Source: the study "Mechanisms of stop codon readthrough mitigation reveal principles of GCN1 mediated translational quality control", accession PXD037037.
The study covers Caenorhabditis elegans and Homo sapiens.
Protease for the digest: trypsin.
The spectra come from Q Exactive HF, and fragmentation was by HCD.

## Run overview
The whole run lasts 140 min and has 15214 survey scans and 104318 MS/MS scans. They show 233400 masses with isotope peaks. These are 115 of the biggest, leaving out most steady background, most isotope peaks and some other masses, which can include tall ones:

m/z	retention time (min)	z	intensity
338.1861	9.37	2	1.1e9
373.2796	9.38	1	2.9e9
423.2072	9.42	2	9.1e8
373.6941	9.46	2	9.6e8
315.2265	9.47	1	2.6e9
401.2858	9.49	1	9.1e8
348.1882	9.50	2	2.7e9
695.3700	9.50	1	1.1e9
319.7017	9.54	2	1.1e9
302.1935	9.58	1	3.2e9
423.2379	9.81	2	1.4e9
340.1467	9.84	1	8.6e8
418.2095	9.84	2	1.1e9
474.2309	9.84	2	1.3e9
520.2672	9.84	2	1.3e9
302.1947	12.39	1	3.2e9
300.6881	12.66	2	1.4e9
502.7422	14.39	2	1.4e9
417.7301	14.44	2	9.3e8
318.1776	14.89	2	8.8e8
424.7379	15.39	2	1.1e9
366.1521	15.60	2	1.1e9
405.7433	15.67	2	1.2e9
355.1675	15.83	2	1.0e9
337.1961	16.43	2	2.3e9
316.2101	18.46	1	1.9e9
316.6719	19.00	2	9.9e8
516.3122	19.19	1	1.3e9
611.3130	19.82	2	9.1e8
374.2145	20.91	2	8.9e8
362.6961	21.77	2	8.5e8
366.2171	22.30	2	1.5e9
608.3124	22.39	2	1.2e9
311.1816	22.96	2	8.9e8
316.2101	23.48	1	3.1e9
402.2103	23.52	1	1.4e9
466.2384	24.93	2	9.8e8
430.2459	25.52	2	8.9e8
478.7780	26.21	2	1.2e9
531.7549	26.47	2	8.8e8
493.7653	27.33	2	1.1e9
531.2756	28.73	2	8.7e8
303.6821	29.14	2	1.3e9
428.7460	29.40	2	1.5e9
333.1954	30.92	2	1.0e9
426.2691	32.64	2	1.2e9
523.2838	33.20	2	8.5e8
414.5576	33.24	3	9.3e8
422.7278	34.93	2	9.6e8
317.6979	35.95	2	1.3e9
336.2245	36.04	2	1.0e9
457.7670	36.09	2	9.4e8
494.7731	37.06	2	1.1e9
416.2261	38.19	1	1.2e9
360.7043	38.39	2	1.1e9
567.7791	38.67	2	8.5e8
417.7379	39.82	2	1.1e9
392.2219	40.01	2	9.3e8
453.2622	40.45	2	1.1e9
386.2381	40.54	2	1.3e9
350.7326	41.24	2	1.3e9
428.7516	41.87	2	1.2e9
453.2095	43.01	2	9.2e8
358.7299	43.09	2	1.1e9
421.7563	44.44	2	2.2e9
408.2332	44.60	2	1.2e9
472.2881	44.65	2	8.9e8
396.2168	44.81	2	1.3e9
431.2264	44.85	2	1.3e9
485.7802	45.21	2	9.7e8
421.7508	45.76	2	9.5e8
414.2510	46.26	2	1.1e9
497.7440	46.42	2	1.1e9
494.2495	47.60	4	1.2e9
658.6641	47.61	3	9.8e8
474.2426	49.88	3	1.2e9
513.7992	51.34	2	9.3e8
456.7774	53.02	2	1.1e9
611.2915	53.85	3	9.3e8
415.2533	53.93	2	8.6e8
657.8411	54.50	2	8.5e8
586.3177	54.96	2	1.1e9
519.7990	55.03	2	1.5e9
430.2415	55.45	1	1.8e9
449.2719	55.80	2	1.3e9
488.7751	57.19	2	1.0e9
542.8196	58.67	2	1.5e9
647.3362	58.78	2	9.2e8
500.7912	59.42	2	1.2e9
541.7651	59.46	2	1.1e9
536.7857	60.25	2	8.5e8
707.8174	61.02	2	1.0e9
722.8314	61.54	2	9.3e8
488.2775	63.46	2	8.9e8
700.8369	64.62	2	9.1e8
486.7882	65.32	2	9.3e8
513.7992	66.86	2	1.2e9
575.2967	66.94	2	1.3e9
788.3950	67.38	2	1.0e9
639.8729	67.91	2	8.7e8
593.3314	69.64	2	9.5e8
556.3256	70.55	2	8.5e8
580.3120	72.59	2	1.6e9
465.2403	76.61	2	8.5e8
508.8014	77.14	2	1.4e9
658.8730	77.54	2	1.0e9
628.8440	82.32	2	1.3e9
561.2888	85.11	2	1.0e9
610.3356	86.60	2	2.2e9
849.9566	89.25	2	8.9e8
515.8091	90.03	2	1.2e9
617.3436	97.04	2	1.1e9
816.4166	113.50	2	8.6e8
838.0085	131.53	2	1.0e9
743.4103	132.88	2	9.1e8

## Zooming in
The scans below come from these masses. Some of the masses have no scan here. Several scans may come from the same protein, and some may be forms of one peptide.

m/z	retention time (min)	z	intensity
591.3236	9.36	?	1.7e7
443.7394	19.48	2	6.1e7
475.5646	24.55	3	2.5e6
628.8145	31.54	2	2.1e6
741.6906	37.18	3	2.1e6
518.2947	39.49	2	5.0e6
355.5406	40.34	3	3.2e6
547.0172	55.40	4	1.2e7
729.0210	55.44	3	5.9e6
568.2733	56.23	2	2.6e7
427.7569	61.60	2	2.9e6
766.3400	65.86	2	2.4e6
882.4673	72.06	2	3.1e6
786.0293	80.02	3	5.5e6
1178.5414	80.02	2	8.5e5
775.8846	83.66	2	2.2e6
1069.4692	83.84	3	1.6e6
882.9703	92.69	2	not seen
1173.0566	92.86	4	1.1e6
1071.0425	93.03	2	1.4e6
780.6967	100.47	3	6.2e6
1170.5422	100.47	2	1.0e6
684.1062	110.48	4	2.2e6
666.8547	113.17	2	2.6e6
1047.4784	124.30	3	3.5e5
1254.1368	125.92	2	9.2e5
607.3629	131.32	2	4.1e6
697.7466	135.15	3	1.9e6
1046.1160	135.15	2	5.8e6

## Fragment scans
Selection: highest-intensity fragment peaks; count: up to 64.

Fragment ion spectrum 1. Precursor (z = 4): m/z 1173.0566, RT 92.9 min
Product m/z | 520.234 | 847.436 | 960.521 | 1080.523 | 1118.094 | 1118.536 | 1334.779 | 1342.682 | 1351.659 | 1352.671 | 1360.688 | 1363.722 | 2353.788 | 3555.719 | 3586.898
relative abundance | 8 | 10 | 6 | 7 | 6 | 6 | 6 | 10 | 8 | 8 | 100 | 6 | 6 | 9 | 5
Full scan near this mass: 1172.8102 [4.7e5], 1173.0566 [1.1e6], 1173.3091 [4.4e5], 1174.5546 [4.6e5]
Peptide call: not identified

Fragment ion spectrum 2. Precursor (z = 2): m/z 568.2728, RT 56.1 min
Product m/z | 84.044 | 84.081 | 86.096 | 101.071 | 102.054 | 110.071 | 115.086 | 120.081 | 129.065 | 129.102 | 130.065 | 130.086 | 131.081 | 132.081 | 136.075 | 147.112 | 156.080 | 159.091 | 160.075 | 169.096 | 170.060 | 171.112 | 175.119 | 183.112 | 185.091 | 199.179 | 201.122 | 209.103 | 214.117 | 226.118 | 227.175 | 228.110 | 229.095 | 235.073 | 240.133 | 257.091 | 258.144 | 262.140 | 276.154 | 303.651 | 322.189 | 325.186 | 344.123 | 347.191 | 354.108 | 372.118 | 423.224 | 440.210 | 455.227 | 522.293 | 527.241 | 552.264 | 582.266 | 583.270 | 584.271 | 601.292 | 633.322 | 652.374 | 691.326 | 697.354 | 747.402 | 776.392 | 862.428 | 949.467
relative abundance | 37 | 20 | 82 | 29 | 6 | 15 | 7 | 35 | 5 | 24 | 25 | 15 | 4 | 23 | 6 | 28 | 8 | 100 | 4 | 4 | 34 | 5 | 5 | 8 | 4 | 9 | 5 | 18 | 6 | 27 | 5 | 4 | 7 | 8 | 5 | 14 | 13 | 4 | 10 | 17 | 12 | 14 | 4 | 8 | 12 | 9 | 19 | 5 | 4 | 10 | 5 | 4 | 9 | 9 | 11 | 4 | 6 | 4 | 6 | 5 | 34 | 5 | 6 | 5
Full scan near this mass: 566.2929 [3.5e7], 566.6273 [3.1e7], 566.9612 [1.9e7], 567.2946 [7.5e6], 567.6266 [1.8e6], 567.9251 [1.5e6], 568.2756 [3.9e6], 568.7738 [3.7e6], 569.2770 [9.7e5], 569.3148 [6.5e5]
Peptide call: WSDPQVFEK (prob. 99%)
Source protein: Magnesium transporter MRS2 homolog, mitochondrial (MRS2, Q9HD23, Homo sapiens)
Assigned peaks: 84.044 -> imm. E-H2O, 84.081 -> imm. K-NH3, 101.071 -> imm. Q, 102.054 -> imm. E, 120.081 -> imm. F, 129.102 -> y1-H2O, 130.086 -> y1-NH3, 147.112 -> y1, 159.091 -> imm. W, 258.144 -> y2-H2O, 276.154 -> y2, 325.186 -> PQV internal, 423.224 -> y3, 440.210 -> DPQV internal, 522.293 -> y4, 633.322 -> y5-NH3, 747.402 -> y6, 862.428 -> y7, 949.467 -> y8

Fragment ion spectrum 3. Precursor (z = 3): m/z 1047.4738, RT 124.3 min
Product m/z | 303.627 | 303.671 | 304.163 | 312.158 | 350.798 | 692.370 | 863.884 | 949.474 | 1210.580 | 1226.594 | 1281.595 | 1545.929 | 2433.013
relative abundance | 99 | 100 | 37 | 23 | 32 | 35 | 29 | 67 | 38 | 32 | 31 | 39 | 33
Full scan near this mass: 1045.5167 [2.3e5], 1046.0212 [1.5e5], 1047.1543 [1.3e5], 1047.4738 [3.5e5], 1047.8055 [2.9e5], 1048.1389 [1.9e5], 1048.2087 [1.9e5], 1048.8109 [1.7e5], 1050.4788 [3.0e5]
Peptide call: DIFDDLC[Carbamidomethyl]HM[Oxidation]HIKSPMDFEWLKQC[Carbamidomethyl]R as its M+3 isotope (prob. 30%); alternatively DIFDDLC[Carbamidomethyl]HMHIKSPM[Oxidation]DFEWLKQC[Carbamidomethyl]R as its M+3 isotope (prob. 25%); alternatively EVGRPMC[Carbamidomethyl]MTSVQMSNKEPEDMITGERK (prob. 10%)
Source protein: Dynein axonemal heavy chain 5 (DNAH5, Q8TE73, Homo sapiens), if the peptide is right
Assigned peaks for the first candidate: 1281.595 -> y9

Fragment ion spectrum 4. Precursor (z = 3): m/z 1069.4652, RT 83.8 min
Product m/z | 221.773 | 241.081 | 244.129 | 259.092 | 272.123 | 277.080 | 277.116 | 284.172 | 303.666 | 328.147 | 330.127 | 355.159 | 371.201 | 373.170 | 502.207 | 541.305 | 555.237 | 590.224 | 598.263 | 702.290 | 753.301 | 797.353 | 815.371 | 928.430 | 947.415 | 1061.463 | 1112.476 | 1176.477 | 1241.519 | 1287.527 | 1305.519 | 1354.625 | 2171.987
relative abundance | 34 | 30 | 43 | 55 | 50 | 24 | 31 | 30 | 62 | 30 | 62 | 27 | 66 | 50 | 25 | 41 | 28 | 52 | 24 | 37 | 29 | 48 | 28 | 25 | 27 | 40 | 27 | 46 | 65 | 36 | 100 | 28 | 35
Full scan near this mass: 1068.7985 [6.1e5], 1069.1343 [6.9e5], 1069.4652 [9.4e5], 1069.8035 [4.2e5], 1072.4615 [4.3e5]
Peptide call: TAAEAEEILENTN[Deamidated]GDDLIEDDEM[Oxidation]EGISHK as its M+1 isotope (prob. 70%); alternatively TAAEAEEILEN[Deamidated]TNGDDLIEDDEM[Oxidation]EGISHK as its M+1 isotope (prob. 15%)
Source protein: HEAT repeat-containing protein 3 (HEATR3, Q7Z4Q2, Homo sapiens)
Assigned peaks for the first candidate: 241.081 -> EE-H2O internal, 244.129 -> b3, 259.092 -> EE internal, 272.123 -> AAE internal, 284.172 -> y2, 330.127 -> EAE internal, 355.159 -> b4-H2O, 371.201 -> y3, 373.170 -> b4, 541.305 -> y5, 555.237 -> b6-H2O, 702.290 -> b7, 815.371 -> b8, 1112.476 -> y10-CH4SO, 1176.477 -> y10, 1241.519 -> y11-CH4SO, 1305.519 -> y11

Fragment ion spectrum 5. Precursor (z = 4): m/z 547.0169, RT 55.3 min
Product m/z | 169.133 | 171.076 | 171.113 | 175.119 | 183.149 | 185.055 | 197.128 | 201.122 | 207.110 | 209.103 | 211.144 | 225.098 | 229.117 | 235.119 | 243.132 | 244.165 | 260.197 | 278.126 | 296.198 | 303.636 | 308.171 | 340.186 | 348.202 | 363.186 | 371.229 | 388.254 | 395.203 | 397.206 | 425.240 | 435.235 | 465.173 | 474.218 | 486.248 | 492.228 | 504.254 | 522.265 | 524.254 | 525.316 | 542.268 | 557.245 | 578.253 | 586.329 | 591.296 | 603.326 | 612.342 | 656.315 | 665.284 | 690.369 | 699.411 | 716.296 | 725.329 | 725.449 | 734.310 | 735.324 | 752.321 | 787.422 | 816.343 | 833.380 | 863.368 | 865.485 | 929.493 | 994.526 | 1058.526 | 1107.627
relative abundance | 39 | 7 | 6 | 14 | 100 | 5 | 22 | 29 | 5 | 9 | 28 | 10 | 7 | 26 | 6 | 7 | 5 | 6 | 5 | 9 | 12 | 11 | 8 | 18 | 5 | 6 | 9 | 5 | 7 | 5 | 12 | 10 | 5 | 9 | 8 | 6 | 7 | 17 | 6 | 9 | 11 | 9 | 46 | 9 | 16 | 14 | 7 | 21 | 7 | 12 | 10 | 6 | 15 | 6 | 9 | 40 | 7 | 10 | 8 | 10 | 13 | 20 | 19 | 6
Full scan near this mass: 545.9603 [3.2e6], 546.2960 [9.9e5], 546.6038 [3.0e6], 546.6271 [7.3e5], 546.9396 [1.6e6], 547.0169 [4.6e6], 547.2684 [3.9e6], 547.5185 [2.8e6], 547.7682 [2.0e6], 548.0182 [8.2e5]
Peptide call: VAHSFNC[Carbamidomethyl]TPIEGM[Oxidation]LSHQLK (prob. 99%)
Source protein: Proliferation-associated protein 2G4 (PA2G4, Q9UQ80, Homo sapiens)
Assigned peaks: 171.113 -> b2, 260.197 -> y2, 308.171 -> b3, 371.229 -> y3-NH3, 388.254 -> y3, 395.203 -> b4, 524.254 -> b5-H2O, 525.316 -> y4, 542.268 -> b5, 612.342 -> y5, 656.315 -> b6, 816.343 -> b7, 865.485 -> y8-CH4SO, 929.493 -> y8, 994.526 -> y9-CH4SO, 1058.526 -> y9

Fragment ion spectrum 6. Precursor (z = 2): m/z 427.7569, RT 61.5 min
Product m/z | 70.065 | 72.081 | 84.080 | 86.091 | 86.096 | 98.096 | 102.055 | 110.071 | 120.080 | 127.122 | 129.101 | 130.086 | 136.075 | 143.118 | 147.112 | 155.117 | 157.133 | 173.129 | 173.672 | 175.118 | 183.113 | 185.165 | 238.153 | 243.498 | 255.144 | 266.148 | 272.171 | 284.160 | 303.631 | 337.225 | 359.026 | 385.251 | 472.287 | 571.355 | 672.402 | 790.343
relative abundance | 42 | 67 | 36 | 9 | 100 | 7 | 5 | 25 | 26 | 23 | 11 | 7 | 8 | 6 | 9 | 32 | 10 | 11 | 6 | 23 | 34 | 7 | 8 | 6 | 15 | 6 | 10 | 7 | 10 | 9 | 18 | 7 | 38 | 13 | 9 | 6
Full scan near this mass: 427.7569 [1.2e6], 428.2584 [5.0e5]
Peptide call: SPVVLSPR (prob. 95%)
Source protein: Muscle M-line assembly protein unc-89 (unc-89, O01761, Caenorhabditis elegans)
Assigned peaks: 70.065 -> imm. P, 72.081 -> imm. V, 86.096 -> imm. L/I, 175.118 -> y1, 255.144 -> y2-NH3, 266.148 -> b3-H2O, 272.171 -> y2, 284.160 -> b3, 472.287 -> y4, 571.355 -> y5

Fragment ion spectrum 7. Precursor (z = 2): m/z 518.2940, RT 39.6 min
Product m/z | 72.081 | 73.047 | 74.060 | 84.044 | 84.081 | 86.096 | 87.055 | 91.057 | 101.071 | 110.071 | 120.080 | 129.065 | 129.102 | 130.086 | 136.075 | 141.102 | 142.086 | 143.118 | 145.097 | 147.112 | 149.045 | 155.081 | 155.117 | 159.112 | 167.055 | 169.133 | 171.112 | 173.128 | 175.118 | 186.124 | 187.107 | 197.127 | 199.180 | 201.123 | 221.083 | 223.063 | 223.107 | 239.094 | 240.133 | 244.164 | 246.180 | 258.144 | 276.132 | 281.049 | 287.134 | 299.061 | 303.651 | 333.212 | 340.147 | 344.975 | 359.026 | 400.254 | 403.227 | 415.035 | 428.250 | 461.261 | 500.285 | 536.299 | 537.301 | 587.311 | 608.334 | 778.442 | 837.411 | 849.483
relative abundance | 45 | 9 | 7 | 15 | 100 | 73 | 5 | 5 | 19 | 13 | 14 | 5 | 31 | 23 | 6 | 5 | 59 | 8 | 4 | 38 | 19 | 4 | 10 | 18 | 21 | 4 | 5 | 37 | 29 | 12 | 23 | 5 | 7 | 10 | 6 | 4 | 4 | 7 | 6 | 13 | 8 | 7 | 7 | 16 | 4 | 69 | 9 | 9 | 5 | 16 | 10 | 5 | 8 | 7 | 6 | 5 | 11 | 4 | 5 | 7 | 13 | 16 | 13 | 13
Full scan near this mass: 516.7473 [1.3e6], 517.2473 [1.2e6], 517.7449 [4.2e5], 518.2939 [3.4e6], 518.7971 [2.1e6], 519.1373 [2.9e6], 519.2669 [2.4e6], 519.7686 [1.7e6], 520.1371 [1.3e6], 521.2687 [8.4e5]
Peptide call: K[Carboxymethyl]AGIFQSVK (prob. 75%)
Source protein: Cytochrome c oxidase subunit 6C (COX6C, P09669, Homo sapiens), if the peptide is right
Assigned peaks: 72.081 -> imm. V, 84.044 -> imm. Q-NH3, 84.081 -> imm. K-NH3, 86.096 -> imm. L/I, 101.071 -> imm. Q, 120.080 -> imm. F, 129.102 -> y1-H2O, 130.086 -> y1-NH3, 147.112 -> y1, 159.112 -> a1, 240.133 -> b2-H2O, 246.180 -> y2, 258.144 -> b2, 333.212 -> y3, 400.254 -> a4, 428.250 -> b4, 608.334 -> y5, 778.442 -> y7, 849.483 -> y8

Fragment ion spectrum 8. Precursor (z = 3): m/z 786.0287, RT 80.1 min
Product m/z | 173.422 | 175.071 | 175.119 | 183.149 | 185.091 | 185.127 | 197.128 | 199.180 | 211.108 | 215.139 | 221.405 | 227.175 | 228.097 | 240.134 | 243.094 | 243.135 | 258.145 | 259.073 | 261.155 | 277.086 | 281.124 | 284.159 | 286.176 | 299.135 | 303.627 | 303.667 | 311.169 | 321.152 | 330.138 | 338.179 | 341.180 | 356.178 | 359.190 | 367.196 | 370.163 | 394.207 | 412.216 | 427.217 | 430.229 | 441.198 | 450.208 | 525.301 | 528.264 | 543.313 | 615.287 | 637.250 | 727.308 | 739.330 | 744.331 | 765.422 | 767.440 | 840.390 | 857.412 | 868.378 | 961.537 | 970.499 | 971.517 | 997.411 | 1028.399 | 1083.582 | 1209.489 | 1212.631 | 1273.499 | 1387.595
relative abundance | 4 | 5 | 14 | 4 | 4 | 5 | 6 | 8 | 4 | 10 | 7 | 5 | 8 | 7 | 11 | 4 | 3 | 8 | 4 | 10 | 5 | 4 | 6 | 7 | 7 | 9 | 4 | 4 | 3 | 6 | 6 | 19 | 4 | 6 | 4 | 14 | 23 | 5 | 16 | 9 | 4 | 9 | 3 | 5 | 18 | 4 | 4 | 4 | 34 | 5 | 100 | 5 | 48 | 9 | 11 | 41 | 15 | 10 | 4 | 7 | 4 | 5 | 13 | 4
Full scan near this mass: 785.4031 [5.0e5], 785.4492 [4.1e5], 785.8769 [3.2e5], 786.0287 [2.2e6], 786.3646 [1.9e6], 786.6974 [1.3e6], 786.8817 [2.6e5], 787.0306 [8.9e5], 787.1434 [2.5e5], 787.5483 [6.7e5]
Peptide call: SSAGIDHAEEM[Oxidation]ELLLENYYR (prob. 99%)
Source protein: Magnesium transporter MRS2 homolog, mitochondrial (MRS2, Q9HD23, Homo sapiens)
Assigned peaks: 175.071 -> b2, 175.119 -> y1, 228.097 -> b3-H2O, 321.152 -> y2-NH3, 338.179 -> y2, 615.287 -> y4, 637.250 -> b12 2+, 727.308 -> y5-NH3, 739.330 -> b8, 744.331 -> y5, 840.390 -> y6-NH3, 857.412 -> y6, 868.378 -> b9, 970.499 -> y7, 997.411 -> b10, 1083.582 -> y8, 1212.631 -> y9, 1273.499 -> b12

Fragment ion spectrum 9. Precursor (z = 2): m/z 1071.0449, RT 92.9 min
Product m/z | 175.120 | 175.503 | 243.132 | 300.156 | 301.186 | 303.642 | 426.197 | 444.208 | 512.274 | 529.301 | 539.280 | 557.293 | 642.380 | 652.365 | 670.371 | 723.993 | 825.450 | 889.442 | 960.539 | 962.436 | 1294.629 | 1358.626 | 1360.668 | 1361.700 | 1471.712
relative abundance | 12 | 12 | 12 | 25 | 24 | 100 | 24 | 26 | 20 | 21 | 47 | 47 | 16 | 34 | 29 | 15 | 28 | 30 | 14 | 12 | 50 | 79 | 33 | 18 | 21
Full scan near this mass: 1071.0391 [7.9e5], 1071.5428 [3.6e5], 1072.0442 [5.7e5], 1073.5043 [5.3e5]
Peptide call: SGLGELILPENEPGSSIM[Oxidation]PGK (prob. 35%)
Source protein: Fumarate hydratase, mitochondrial (FH, P07954, Homo sapiens), if the peptide is right
Assigned peaks: 243.132 -> EL internal, 300.156 -> LGE internal, 301.186 -> y3, 426.197 -> b5-H2O, 444.208 -> b5, 529.301 -> a6, 539.280 -> b6-H2O, 557.293 -> b6, 642.380 -> a7, 652.365 -> b7-H2O, 670.371 -> b7, 825.450 -> y9-CH4SO, 889.442 -> y9, 1294.629 -> y13-CH4SO, 1358.626 -> y13, 1471.712 -> y14

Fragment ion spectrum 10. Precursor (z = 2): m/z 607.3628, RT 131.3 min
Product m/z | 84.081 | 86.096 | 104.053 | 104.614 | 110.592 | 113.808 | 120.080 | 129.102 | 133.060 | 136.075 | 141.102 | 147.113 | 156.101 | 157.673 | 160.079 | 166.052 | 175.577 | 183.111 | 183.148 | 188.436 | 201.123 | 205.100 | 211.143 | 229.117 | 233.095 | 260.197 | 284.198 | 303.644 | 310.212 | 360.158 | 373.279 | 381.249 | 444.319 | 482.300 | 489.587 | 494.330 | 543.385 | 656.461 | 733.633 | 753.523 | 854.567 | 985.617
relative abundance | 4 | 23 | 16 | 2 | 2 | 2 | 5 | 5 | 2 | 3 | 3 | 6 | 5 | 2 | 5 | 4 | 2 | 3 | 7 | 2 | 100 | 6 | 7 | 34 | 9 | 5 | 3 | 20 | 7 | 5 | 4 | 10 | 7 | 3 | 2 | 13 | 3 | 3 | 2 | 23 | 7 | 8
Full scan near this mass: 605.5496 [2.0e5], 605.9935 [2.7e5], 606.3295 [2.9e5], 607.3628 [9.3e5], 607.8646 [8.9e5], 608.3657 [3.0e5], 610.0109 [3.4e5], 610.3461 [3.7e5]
Peptide call: DIMTPLVALLK (prob. 99%)
Source protein: HEAT repeat-containing protein 3 (HEATR3, Q7Z4Q2, Homo sapiens)
Assigned peaks: 84.081 -> imm. K-NH3, 86.096 -> imm. L/I, 104.053 -> imm. M, 129.102 -> y1-H2O, 147.113 -> y1, 183.148 -> PL-CO internal, 201.123 -> a2, 205.100 -> MT-CO internal, 211.143 -> PL internal, 229.117 -> b2, 233.095 -> MT internal, 260.197 -> y2, 284.198 -> LVA internal, 310.212 -> PLV internal, 360.158 -> b3, 373.279 -> y3, 381.249 -> PLVA internal, 444.319 -> y4, 494.330 -> PLVAL internal, 543.385 -> y5, 656.461 -> y6, 753.523 -> y7, 854.567 -> y8, 985.617 -> y9

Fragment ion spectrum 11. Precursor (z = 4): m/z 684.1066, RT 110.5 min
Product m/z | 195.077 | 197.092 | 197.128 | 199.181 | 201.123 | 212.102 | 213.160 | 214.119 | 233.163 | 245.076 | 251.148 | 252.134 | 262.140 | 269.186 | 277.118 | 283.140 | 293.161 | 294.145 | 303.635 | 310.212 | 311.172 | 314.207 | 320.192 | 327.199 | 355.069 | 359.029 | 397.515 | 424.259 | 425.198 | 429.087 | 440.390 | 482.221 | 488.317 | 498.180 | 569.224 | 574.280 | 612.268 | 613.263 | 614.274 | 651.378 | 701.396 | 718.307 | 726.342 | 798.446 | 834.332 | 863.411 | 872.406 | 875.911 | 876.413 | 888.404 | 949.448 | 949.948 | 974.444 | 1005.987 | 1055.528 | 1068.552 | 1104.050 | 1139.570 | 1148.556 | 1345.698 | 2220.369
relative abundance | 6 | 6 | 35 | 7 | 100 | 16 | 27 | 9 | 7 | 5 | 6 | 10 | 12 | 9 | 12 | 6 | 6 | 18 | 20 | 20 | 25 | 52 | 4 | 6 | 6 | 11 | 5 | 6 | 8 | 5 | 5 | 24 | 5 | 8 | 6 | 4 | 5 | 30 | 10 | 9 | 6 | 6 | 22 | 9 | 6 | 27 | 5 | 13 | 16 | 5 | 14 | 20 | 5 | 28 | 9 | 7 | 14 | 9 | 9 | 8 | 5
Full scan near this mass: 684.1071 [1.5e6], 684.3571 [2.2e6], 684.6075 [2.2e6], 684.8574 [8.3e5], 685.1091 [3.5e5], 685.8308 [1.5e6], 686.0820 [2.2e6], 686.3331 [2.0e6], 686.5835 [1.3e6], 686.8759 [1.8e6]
Peptide call: SLLVNPVLFPNREDYIHLMGYDK (prob. 99%)
Source protein: Transmembrane protein 70, mitochondrial (TMEM70, Q9BUB7, Homo sapiens)
Assigned peaks: 197.128 -> PV internal, 201.123 -> b2, 212.102 -> NP internal, 213.160 -> LV internal, 214.119 -> VN internal, 245.076 -> ED internal, 251.148 -> IH internal, 262.140 -> y2, 310.212 -> PVL internal, 311.172 -> VNP internal, 314.207 -> b3, 327.199 -> LVN internal, 425.198 -> y3, 482.221 -> y4, 612.268 -> PNRED internal, 613.263 -> y5, 726.342 -> y6, 863.411 -> y7, 875.911 -> y14 2+, 876.413 -> y14 2+ iso1, 949.448 -> y15 2+, 949.948 -> y15 2+ iso1, 1005.987 -> y16 2+, 1055.528 -> y17 2+, 1104.050 -> y18 2+, 1139.570 -> y9

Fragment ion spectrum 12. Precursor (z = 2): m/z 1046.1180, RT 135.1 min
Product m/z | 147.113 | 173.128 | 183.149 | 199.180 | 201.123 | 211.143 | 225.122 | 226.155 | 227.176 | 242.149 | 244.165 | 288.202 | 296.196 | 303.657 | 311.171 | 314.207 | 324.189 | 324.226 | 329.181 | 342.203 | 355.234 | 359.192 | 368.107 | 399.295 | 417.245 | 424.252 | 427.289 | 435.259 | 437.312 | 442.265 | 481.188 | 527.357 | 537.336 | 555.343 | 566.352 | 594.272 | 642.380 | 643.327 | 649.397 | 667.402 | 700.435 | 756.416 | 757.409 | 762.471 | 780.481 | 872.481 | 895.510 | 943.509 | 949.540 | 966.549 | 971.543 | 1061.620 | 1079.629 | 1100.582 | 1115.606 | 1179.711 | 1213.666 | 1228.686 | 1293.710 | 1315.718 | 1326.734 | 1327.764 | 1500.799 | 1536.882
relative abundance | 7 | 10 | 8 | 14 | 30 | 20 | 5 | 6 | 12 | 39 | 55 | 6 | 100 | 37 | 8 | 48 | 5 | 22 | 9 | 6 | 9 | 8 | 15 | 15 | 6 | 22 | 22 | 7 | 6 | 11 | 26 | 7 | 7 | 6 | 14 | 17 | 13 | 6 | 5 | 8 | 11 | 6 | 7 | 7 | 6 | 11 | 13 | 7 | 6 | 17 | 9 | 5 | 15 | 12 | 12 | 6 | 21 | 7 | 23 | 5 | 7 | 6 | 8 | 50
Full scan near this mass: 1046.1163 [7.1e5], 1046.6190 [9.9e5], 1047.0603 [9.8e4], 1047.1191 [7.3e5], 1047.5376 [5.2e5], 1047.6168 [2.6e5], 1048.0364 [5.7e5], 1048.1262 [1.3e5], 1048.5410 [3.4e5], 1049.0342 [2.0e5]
Peptide call: LSILQPLILETLDALVDPK (prob. 99%)
Source protein: Magnesium transporter MRS2 homolog, mitochondrial (MRS2, Q9HD23, Homo sapiens)
Assigned peaks: 147.113 -> y1, 173.128 -> a2, 183.149 -> PL-CO internal, 199.180 -> IL-CO internal, 201.123 -> b2, 211.143 -> PL internal, 226.155 -> y2-H2O, 227.176 -> IL internal, 242.149 -> LQ internal, 244.165 -> y2, 296.196 -> b3-H2O, 314.207 -> b3, 324.226 -> PLI internal, 355.234 -> ILQ internal, 359.192 -> y3, 399.295 -> a4, 427.289 -> b4, 437.312 -> PLIL internal, 442.265 -> SILQ internal, 527.357 -> a5, 537.336 -> b5-H2O, 555.343 -> b5, 566.352 -> PLILE internal, 642.380 -> y6, 667.402 -> PLILET internal, 757.409 -> y7, 971.543 -> y9, 1100.582 -> y10, 1213.666 -> y11, 1326.734 -> y12, 1536.882 -> y14

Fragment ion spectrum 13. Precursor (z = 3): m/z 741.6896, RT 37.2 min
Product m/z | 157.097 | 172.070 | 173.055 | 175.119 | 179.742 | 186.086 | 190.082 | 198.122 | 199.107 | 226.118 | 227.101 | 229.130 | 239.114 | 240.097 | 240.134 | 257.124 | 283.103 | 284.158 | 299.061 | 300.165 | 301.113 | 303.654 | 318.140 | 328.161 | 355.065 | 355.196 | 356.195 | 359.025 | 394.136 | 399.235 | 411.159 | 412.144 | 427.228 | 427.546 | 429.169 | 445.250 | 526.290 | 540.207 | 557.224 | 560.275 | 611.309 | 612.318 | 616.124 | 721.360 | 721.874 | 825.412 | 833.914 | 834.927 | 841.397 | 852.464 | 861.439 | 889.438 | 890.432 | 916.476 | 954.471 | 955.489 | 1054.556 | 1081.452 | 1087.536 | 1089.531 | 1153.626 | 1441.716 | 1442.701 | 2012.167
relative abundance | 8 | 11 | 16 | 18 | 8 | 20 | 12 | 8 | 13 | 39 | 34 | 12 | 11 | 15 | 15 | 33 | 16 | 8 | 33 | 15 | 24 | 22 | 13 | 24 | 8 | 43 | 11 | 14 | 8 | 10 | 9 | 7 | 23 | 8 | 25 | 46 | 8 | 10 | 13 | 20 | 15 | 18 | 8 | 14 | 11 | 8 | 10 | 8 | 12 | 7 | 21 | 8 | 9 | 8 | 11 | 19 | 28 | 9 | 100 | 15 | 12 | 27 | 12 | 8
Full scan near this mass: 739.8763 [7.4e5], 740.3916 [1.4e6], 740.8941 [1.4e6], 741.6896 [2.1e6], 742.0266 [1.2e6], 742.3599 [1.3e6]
Peptide call: DGQQQPQPEKPESTLDGAAAR (prob. 99%)
Source protein: G patch domain and ankyrin repeat-containing protein 1 (GPANK1, O95872, Homo sapiens)
Assigned peaks: 173.055 -> b2, 175.119 -> y1, 229.130 -> y2-NH3, 283.103 -> b3-H2O, 300.165 -> y3-NH3, 301.113 -> b3, 355.196 -> PEK internal, 411.159 -> b4-H2O, 412.144 -> b4-NH3, 429.169 -> b4, 445.250 -> y5, 540.207 -> b5-NH3, 557.224 -> b5, 560.275 -> y6, 721.360 -> y14 2+, 825.412 -> y16-NH3 2+, 833.914 -> y16 2+, 861.439 -> y9, 889.438 -> y17-NH3 2+, 1087.536 -> y11, 1441.716 -> y14
Probably mixed in: AGGAAVVITEPEHTK (2+), giving 186.086 -> b3, 257.124 -> b4, 328.161 -> b5, 427.228 -> b6, 611.309 -> y5, 841.397 -> y7

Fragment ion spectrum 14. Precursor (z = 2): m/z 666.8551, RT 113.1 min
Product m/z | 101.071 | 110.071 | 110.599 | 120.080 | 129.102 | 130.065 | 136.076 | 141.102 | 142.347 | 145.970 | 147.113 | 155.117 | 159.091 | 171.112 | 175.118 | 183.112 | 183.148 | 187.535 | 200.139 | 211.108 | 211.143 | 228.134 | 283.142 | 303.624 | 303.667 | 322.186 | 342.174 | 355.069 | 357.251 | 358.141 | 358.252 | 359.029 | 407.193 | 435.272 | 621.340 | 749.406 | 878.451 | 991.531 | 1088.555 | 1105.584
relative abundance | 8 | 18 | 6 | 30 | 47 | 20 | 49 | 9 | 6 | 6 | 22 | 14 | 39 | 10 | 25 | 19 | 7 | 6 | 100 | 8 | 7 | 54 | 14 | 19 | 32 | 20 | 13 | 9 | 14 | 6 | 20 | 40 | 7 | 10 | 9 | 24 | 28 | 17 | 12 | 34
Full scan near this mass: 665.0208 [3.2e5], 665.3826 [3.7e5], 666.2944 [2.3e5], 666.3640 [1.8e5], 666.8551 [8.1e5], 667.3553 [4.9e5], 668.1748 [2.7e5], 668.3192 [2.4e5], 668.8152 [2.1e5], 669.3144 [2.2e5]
Peptide call: NLNLEQWLFR (prob. 99%)
Source protein: Magnesium transporter MRS2 homolog, mitochondrial (MRS2, Q9HD23, Homo sapiens)
Assigned peaks: 101.071 -> imm. Q, 120.080 -> imm. F, 159.091 -> imm. W, 175.118 -> y1, 200.139 -> a2, 211.108 -> b2-NH3, 228.134 -> b2, 322.186 -> y2, 342.174 -> b3, 435.272 -> y3, 621.340 -> y4, 749.406 -> y5, 878.451 -> y6, 991.531 -> y7, 1088.555 -> y8-NH3, 1105.584 -> y8

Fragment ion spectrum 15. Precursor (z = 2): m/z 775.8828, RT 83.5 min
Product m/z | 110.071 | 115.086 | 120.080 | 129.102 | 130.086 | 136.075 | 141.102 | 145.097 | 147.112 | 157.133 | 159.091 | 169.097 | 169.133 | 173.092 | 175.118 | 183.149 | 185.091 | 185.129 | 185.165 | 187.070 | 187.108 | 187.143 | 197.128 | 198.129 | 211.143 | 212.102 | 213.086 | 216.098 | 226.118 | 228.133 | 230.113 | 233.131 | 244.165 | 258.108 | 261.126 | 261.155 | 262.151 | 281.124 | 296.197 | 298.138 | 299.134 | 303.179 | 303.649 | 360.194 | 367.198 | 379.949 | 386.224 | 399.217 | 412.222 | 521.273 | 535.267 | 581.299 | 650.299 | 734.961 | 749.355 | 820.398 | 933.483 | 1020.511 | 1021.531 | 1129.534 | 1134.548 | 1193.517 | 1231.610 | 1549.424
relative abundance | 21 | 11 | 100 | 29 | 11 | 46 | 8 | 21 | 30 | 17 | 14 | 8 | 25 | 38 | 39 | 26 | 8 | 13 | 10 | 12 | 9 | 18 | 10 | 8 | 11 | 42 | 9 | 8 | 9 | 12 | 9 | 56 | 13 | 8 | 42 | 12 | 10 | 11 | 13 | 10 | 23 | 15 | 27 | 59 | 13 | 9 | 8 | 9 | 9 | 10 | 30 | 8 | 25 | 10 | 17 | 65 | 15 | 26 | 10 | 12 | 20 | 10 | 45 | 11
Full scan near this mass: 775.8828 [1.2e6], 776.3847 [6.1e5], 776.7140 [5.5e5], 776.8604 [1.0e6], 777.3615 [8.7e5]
Peptide call: TAFPNSIAVDLC[Carbamidomethyl]SR (prob. 99%)
Source protein: HEAT repeat-containing protein 3 (HEATR3, Q7Z4Q2, Homo sapiens)
Assigned peaks: 120.080 -> imm. F, 145.097 -> a2, 173.092 -> b2, 175.118 -> y1, 262.151 -> y2, 281.124 -> PNS-H2O internal, 299.134 -> PNS internal, 412.222 -> PNSI internal, 535.267 -> y4, 650.299 -> y5, 749.355 -> y6, 820.398 -> y7, 933.483 -> y8, 1020.511 -> y9, 1134.548 -> y10, 1231.610 -> y11

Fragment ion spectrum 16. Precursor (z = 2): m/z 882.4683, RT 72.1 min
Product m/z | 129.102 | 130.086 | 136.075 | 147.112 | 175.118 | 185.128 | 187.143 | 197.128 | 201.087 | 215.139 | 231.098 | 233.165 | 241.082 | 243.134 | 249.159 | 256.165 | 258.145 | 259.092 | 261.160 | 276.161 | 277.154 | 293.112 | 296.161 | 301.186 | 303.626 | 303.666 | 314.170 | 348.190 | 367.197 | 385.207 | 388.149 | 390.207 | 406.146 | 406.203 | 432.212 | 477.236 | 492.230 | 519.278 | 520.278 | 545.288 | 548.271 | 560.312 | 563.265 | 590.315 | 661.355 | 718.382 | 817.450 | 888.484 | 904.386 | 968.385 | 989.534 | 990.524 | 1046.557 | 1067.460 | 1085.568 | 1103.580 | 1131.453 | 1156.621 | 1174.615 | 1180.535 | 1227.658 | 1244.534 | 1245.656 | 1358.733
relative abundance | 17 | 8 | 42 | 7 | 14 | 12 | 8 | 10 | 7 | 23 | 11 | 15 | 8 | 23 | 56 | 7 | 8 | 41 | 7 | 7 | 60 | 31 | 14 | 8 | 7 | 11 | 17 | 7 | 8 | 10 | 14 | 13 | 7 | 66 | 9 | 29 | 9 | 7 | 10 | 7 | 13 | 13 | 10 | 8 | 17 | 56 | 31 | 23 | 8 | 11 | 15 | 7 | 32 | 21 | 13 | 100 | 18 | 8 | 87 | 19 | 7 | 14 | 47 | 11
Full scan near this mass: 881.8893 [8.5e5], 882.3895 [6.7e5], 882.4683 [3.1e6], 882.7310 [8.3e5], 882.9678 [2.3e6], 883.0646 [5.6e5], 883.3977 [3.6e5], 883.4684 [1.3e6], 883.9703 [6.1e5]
Peptide call: IYELAAGGTAVGTGLNTR (prob. 99%)
Source protein: Fumarate hydratase, mitochondrial (FH, P07954, Homo sapiens)
Assigned peaks: 136.075 -> imm. Y, 175.118 -> y1, 185.128 -> LA internal, 215.139 -> EL-CO internal, 243.134 -> EL internal, 249.159 -> a2, 256.165 -> LAA internal, 258.145 -> VGT internal, 277.154 -> b2, 293.112 -> YE internal, 296.161 -> ELA-H2O internal, 314.170 -> ELA internal, 385.207 -> ELAA internal, 390.207 -> y3, 406.203 -> b3, 477.236 -> YELA internal, 519.278 -> b4, 560.312 -> y5, 590.315 -> b5, 661.355 -> b6, 718.382 -> b7, 817.450 -> y8, 888.484 -> y9, 989.534 -> y10, 1046.557 -> b11, 1085.568 -> b12-H2O, 1103.580 -> b12, 1156.621 -> y13-H2O, 1174.615 -> y13, 1227.658 -> y14-H2O, 1245.656 -> y14, 1358.733 -> y15

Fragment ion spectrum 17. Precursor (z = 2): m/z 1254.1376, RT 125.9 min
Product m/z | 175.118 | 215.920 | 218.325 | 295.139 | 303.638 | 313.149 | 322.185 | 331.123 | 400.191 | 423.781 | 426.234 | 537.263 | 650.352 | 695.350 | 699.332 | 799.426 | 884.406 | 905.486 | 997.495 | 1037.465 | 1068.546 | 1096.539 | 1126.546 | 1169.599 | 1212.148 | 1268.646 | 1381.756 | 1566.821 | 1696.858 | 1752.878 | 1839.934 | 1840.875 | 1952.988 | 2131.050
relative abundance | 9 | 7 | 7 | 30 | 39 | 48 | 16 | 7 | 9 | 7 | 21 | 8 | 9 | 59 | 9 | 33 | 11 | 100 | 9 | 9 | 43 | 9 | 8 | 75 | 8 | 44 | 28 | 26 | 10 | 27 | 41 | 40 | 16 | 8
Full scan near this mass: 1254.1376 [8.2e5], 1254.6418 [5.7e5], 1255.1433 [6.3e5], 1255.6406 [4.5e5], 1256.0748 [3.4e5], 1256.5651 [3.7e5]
Peptide call: ELPSQLSGEGQLVTYPLPFEFR (prob. 99%)
Source protein: Magnesium transporter MRS2 homolog, mitochondrial (MRS2, Q9HD23, Homo sapiens)
Assigned peaks: 175.118 -> y1, 295.139 -> PSQ-H2O internal, 313.149 -> PSQ internal, 322.185 -> y2, 331.123 -> SGEG internal, 426.234 -> LPSQ internal, 537.263 -> b5-H2O, 650.352 -> b6-H2O, 695.350 -> y5, 905.486 -> y7, 1068.546 -> y8, 1126.546 -> b11, 1169.599 -> y9, 1268.646 -> y10, 1381.756 -> y11, 1566.821 -> y13, 1752.878 -> y15, 1839.934 -> y16, 1952.988 -> y17

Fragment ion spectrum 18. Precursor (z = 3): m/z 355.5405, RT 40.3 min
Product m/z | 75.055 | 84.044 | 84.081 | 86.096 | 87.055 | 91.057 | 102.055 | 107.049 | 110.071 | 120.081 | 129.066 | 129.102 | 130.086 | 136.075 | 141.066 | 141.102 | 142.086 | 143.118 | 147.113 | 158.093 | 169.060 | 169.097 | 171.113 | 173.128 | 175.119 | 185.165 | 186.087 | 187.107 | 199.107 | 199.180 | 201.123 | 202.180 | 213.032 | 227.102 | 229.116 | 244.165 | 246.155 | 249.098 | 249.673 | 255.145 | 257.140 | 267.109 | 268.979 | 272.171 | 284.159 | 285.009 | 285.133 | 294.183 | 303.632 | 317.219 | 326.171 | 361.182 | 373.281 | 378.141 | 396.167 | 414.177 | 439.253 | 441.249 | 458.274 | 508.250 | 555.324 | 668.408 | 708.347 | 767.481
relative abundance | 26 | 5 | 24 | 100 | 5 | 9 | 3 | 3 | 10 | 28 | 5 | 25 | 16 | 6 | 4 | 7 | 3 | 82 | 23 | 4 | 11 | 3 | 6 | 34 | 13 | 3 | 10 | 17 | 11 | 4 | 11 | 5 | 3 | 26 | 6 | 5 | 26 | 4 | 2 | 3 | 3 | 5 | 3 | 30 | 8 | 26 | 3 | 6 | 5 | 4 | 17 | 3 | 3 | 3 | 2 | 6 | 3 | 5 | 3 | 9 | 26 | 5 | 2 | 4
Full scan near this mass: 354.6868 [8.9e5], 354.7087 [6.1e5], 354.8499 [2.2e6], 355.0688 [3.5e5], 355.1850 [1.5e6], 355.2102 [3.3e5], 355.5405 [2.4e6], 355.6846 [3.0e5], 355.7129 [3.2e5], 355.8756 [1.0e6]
Peptide call: APEVLPK[Carboxymethyl]PR (prob. 75%)
Source protein: Cytochrome c oxidase subunit 6C (COX6C, P09669, Homo sapiens), if the peptide is right
Assigned peaks: 84.044 -> imm. E-H2O, 86.096 -> imm. L/I, 102.055 -> imm. E, 141.102 -> a2, 158.093 -> y1-NH3, 169.097 -> b2, 175.119 -> y1, 255.145 -> y2-NH3, 272.171 -> y2, 326.171 -> PEV internal, 439.253 -> PEVL internal, 441.249 -> y3-NH3, 458.274 -> y3, 555.324 -> y4, 668.408 -> y5, 767.481 -> y6

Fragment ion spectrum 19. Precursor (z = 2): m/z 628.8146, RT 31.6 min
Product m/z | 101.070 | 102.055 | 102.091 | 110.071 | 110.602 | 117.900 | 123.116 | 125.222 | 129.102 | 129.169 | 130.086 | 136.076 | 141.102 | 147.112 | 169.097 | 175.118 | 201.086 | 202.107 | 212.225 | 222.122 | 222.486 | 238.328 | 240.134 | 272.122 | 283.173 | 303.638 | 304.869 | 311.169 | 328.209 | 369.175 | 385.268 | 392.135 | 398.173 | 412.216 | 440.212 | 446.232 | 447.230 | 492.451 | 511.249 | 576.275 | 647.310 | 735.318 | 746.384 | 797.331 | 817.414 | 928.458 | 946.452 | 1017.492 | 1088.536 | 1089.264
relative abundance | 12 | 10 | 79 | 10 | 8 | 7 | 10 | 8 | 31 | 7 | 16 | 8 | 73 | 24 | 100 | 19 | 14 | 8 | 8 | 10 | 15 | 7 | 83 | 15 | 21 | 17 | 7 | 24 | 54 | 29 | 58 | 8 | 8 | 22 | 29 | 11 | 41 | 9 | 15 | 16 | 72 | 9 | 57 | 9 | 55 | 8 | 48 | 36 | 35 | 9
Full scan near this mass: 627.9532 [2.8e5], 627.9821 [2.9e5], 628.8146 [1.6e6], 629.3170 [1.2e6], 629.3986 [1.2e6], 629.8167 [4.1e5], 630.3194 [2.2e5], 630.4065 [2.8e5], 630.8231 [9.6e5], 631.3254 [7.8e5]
Peptide call: APAAEAVAEGASGR (prob. 99%)
Source protein: G patch domain and ankyrin repeat-containing protein 1 (GPANK1, O95872, Homo sapiens)
Assigned peaks: 102.055 -> imm. E, 141.102 -> a2, 169.097 -> b2, 175.118 -> y1, 201.086 -> AE internal, 222.122 -> b3-H2O, 240.134 -> b3, 272.122 -> AAE internal, 283.173 -> a4, 311.169 -> b4, 369.175 -> PAAE internal, 412.216 -> a5, 440.212 -> b5, 447.230 -> y5, 511.249 -> b6, 576.275 -> y6, 647.310 -> y7, 746.384 -> y8, 817.414 -> y9, 928.458 -> y10-H2O, 946.452 -> y10, 1017.492 -> y11, 1088.536 -> y12

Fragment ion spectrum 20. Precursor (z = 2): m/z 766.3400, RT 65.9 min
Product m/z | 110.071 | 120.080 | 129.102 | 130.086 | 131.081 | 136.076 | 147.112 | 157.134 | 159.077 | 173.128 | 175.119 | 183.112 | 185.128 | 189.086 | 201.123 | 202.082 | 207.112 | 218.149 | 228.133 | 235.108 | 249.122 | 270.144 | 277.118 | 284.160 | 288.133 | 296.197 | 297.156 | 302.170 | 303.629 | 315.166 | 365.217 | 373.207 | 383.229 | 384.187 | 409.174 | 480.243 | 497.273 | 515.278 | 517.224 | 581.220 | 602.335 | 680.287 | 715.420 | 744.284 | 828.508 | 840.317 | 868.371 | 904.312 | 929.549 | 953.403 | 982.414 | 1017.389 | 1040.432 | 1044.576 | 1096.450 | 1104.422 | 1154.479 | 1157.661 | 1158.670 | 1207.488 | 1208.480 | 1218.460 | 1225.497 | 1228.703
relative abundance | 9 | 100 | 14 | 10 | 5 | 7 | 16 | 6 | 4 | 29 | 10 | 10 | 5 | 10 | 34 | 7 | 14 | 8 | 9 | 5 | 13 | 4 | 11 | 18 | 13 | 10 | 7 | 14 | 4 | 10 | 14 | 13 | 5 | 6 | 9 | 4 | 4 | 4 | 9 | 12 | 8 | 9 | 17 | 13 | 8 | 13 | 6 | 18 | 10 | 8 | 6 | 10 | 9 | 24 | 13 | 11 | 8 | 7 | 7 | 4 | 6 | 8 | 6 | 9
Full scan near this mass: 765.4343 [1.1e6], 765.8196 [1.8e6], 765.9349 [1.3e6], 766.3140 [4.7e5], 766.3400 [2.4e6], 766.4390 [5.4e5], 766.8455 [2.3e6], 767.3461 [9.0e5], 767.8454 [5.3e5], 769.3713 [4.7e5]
Peptide call: ISLNSLC[Carbamidomethyl]YGDM[Oxidation]DK (prob. 99%)
Source protein: Copine-3 (CPNE3, O75131, Homo sapiens)
Assigned peaks: 129.102 -> y1-H2O, 130.086 -> y1-NH3, 136.076 -> imm. Y, 147.112 -> y1, 173.128 -> a2, 183.112 -> b2-H2O, 201.123 -> b2, 296.197 -> b3-H2O, 297.156 -> SLN-H2O internal, 315.166 -> SLN internal, 409.174 -> y3, 497.273 -> b5-H2O, 515.278 -> b5, 517.224 -> y5-CH4SO, 581.220 -> y5, 680.287 -> y6-CH4SO, 744.284 -> y6, 840.317 -> y7-CH4SO, 904.312 -> y7, 953.403 -> y8-CH4SO, 1017.389 -> y8, 1040.432 -> y9-CH4SO, 1104.422 -> y9, 1154.479 -> y10-CH4SO, 1218.460 -> y10

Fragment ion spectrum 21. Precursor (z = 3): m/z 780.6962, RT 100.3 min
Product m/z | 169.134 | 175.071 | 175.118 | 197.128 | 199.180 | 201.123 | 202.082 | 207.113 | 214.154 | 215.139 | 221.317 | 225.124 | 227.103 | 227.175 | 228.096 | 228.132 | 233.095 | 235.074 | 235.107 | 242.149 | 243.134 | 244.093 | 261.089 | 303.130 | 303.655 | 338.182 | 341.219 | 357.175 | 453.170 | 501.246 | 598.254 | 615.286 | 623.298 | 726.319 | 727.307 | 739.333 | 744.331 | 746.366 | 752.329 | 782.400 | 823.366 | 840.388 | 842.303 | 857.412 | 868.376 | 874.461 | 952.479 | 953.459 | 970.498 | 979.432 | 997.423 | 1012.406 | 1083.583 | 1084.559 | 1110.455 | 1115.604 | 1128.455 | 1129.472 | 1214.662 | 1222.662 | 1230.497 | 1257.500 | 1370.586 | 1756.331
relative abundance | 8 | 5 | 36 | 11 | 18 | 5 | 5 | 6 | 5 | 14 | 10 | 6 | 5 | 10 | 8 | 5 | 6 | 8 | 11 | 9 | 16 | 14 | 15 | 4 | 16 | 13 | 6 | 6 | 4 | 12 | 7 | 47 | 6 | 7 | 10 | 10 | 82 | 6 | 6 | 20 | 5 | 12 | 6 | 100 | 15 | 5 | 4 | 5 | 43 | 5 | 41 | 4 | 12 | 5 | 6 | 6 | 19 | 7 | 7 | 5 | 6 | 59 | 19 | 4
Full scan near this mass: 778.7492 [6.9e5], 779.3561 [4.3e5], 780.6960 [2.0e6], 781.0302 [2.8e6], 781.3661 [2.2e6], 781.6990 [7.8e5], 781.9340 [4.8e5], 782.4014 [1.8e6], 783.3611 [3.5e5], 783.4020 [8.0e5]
Relative to scan 8, the neutral mass is about 16.00 Da lighter. Recurring here: that scan's b10, y1, y2, y4, y5, y6, y7 and y8. Shifted by that mass: scan 8's b12 to 1257.500.
Peptide call: SSAGIDHAEEMELLLENYYR (prob. 99%)
Source protein: Magnesium transporter MRS2 homolog, mitochondrial (MRS2, Q9HD23, Homo sapiens)
Assigned peaks: 175.071 -> b2, 175.118 -> y1, 199.180 -> LL-CO internal, 215.139 -> EL-CO internal, 225.124 -> EL-H2O internal, 227.175 -> LL internal, 228.096 -> b3-H2O, 233.095 -> EM-CO internal, 242.149 -> AGI internal, 243.134 -> EL internal, 244.093 -> EN internal, 261.089 -> EM internal, 303.130 -> b4, 338.182 -> y2, 357.175 -> LEN internal, 453.170 -> DHAE internal, 501.246 -> y3, 598.254 -> y4-NH3, 615.286 -> y4, 726.319 -> y5-H2O, 727.307 -> y5-NH3, 739.333 -> b8, 744.331 -> y5, 840.388 -> y6-NH3, 857.412 -> y6, 868.376 -> b9, 952.479 -> y7-H2O, 953.459 -> y7-NH3, 970.498 -> y7, 997.423 -> b10, 1083.583 -> y8, 1110.455 -> b11-H2O, 1128.455 -> b11, 1257.500 -> b12, 1370.586 -> b13

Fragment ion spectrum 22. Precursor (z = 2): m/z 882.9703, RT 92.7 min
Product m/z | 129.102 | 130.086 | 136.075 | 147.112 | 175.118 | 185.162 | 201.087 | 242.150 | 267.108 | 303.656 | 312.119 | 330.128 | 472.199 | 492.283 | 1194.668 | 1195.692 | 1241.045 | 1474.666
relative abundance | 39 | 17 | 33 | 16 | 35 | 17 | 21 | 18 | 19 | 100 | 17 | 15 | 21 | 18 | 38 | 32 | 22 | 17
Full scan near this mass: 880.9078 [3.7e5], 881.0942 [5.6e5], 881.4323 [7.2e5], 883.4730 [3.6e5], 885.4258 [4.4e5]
Peptide call: no reliable match

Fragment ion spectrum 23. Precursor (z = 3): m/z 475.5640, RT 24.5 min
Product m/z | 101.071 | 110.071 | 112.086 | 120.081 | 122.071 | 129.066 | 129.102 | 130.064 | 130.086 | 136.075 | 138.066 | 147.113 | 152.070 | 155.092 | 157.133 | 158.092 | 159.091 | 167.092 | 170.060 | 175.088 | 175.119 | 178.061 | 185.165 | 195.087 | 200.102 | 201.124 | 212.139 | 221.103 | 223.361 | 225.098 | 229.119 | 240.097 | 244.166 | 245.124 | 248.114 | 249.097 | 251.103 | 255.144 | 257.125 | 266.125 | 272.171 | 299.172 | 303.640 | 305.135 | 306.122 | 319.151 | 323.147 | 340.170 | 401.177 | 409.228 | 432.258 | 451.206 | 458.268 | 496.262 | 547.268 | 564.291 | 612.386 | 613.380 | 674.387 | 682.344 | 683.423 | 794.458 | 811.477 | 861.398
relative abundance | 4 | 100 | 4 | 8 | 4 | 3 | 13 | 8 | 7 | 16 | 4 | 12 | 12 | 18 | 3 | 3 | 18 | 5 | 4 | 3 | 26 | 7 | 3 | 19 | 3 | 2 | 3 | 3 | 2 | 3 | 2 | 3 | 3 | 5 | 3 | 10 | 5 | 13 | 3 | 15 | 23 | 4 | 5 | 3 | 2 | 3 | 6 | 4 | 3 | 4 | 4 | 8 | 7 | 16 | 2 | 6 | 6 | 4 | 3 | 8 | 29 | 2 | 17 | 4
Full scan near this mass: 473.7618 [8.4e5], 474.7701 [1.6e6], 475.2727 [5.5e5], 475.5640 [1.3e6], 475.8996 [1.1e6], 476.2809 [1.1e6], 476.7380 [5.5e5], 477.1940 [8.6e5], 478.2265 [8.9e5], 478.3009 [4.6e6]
Peptide call: HGQQC[Carbamidomethyl]LKM[Oxidation]PGPR (prob. 90%)
Source protein: Anoctamin-2 (ANO2, Q9NQ90, Homo sapiens)
Assigned peaks: 101.071 -> imm. Q, 110.071 -> imm. H, 112.086 -> imm. R-NH3, 158.092 -> y1-NH3, 167.092 -> a2, 175.119 -> y1, 195.087 -> b2, 255.144 -> y2-NH3, 272.171 -> y2, 305.135 -> b3-H2O, 306.122 -> b5 2+, 323.147 -> b3, 451.206 -> b4
Probably mixed in: HQAVQLPR (2+), giving 266.125 -> b2, 564.291 -> b5, 612.386 -> y5, 683.423 -> y6, 811.477 -> y7

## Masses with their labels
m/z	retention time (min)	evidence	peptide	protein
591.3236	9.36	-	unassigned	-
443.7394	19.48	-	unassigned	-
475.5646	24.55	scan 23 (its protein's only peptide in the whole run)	HGQQC[Carbamidomethyl]LKM[Oxidation]PGPR	ANO2 (rests on one peptide)
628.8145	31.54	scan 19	APAAEAVAEGASGR	GPANK1
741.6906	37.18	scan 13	DGQQQPQPEKPESTLDGAAAR	GPANK1
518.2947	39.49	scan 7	K[Carboxymethyl]AGIFQSVK (uncertain)	COX6C, if the peptide is right
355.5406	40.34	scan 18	APEVLPK[Carboxymethyl]PR (uncertain)	COX6C, if the peptide is right
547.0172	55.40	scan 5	VAHSFNC[Carbamidomethyl]TPIEGM[Oxidation]LSHQLK	PA2G4
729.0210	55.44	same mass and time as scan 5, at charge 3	VAHSFNC[Carbamidomethyl]TPIEGM[Oxidation]LSHQLK	PA2G4
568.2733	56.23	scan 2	WSDPQVFEK	MRS2
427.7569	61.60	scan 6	SPVVLSPR	unc-89
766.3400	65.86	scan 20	ISLNSLC[Carbamidomethyl]YGDM[Oxidation]DK	CPNE3
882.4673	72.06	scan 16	IYELAAGGTAVGTGLNTR	FH
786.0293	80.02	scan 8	SSAGIDHAEEM[Oxidation]ELLLENYYR	MRS2
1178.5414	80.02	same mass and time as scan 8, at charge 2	SSAGIDHAEEM[Oxidation]ELLLENYYR	MRS2
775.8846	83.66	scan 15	TAFPNSIAVDLC[Carbamidomethyl]SR	HEATR3
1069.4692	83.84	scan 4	TAAEAEEILENTN[Deamidated]GDDLIEDDEM[Oxidation]EGISHK as its M+1 isotope (uncertain)	HEATR3
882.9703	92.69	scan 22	unassigned	-
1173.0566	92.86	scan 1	unassigned	-
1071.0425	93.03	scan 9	SGLGELILPENEPGSSIM[Oxidation]PGK (only a guess)	FH, if the peptide is right
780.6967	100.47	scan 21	SSAGIDHAEEMELLLENYYR	MRS2
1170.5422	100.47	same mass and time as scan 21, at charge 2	SSAGIDHAEEMELLLENYYR	MRS2
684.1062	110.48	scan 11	SLLVNPVLFPNREDYIHLMGYDK	TMEM70
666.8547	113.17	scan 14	NLNLEQWLFR	MRS2
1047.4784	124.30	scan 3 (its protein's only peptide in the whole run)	DIFDDLC[Carbamidomethyl]HM[Oxidation]HIKSPMDFEWLKQC[Carbamidomethyl]R as its M+3 isotope (only a guess)	DNAH5, if the peptide is right (rests on one peptide)
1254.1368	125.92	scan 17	ELPSQLSGEGQLVTYPLPFEFR	MRS2
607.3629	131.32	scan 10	DIMTPLVALLK	HEATR3
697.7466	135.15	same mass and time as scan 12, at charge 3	LSILQPLILETLDALVDPK	MRS2
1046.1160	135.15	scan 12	LSILQPLILETLDALVDPK	MRS2

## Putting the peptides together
- Scans 2, 8, 12, 14, 17 and 21: 5 peptides of Magnesium transporter MRS2 homolog, mitochondrial (MRS2, Q9HD23, Homo sapiens). These scans cover residues 156-187, 204-222 and 273-301 of its 443 residues.
- Scans 4, 10 and 15: 3 peptides of HEAT repeat-containing protein 3 (HEATR3, Q7Z4Q2, Homo sapiens). These scans cover residues 122-132, 305-333 and 435-448 of its 680 residues.
- Scans 13 and 19: 2 peptides of G patch domain and ankyrin repeat-containing protein 1 (GPANK1, O95872, Homo sapiens). These scans cover residues 21-41 and 78-91 of its 356 residues.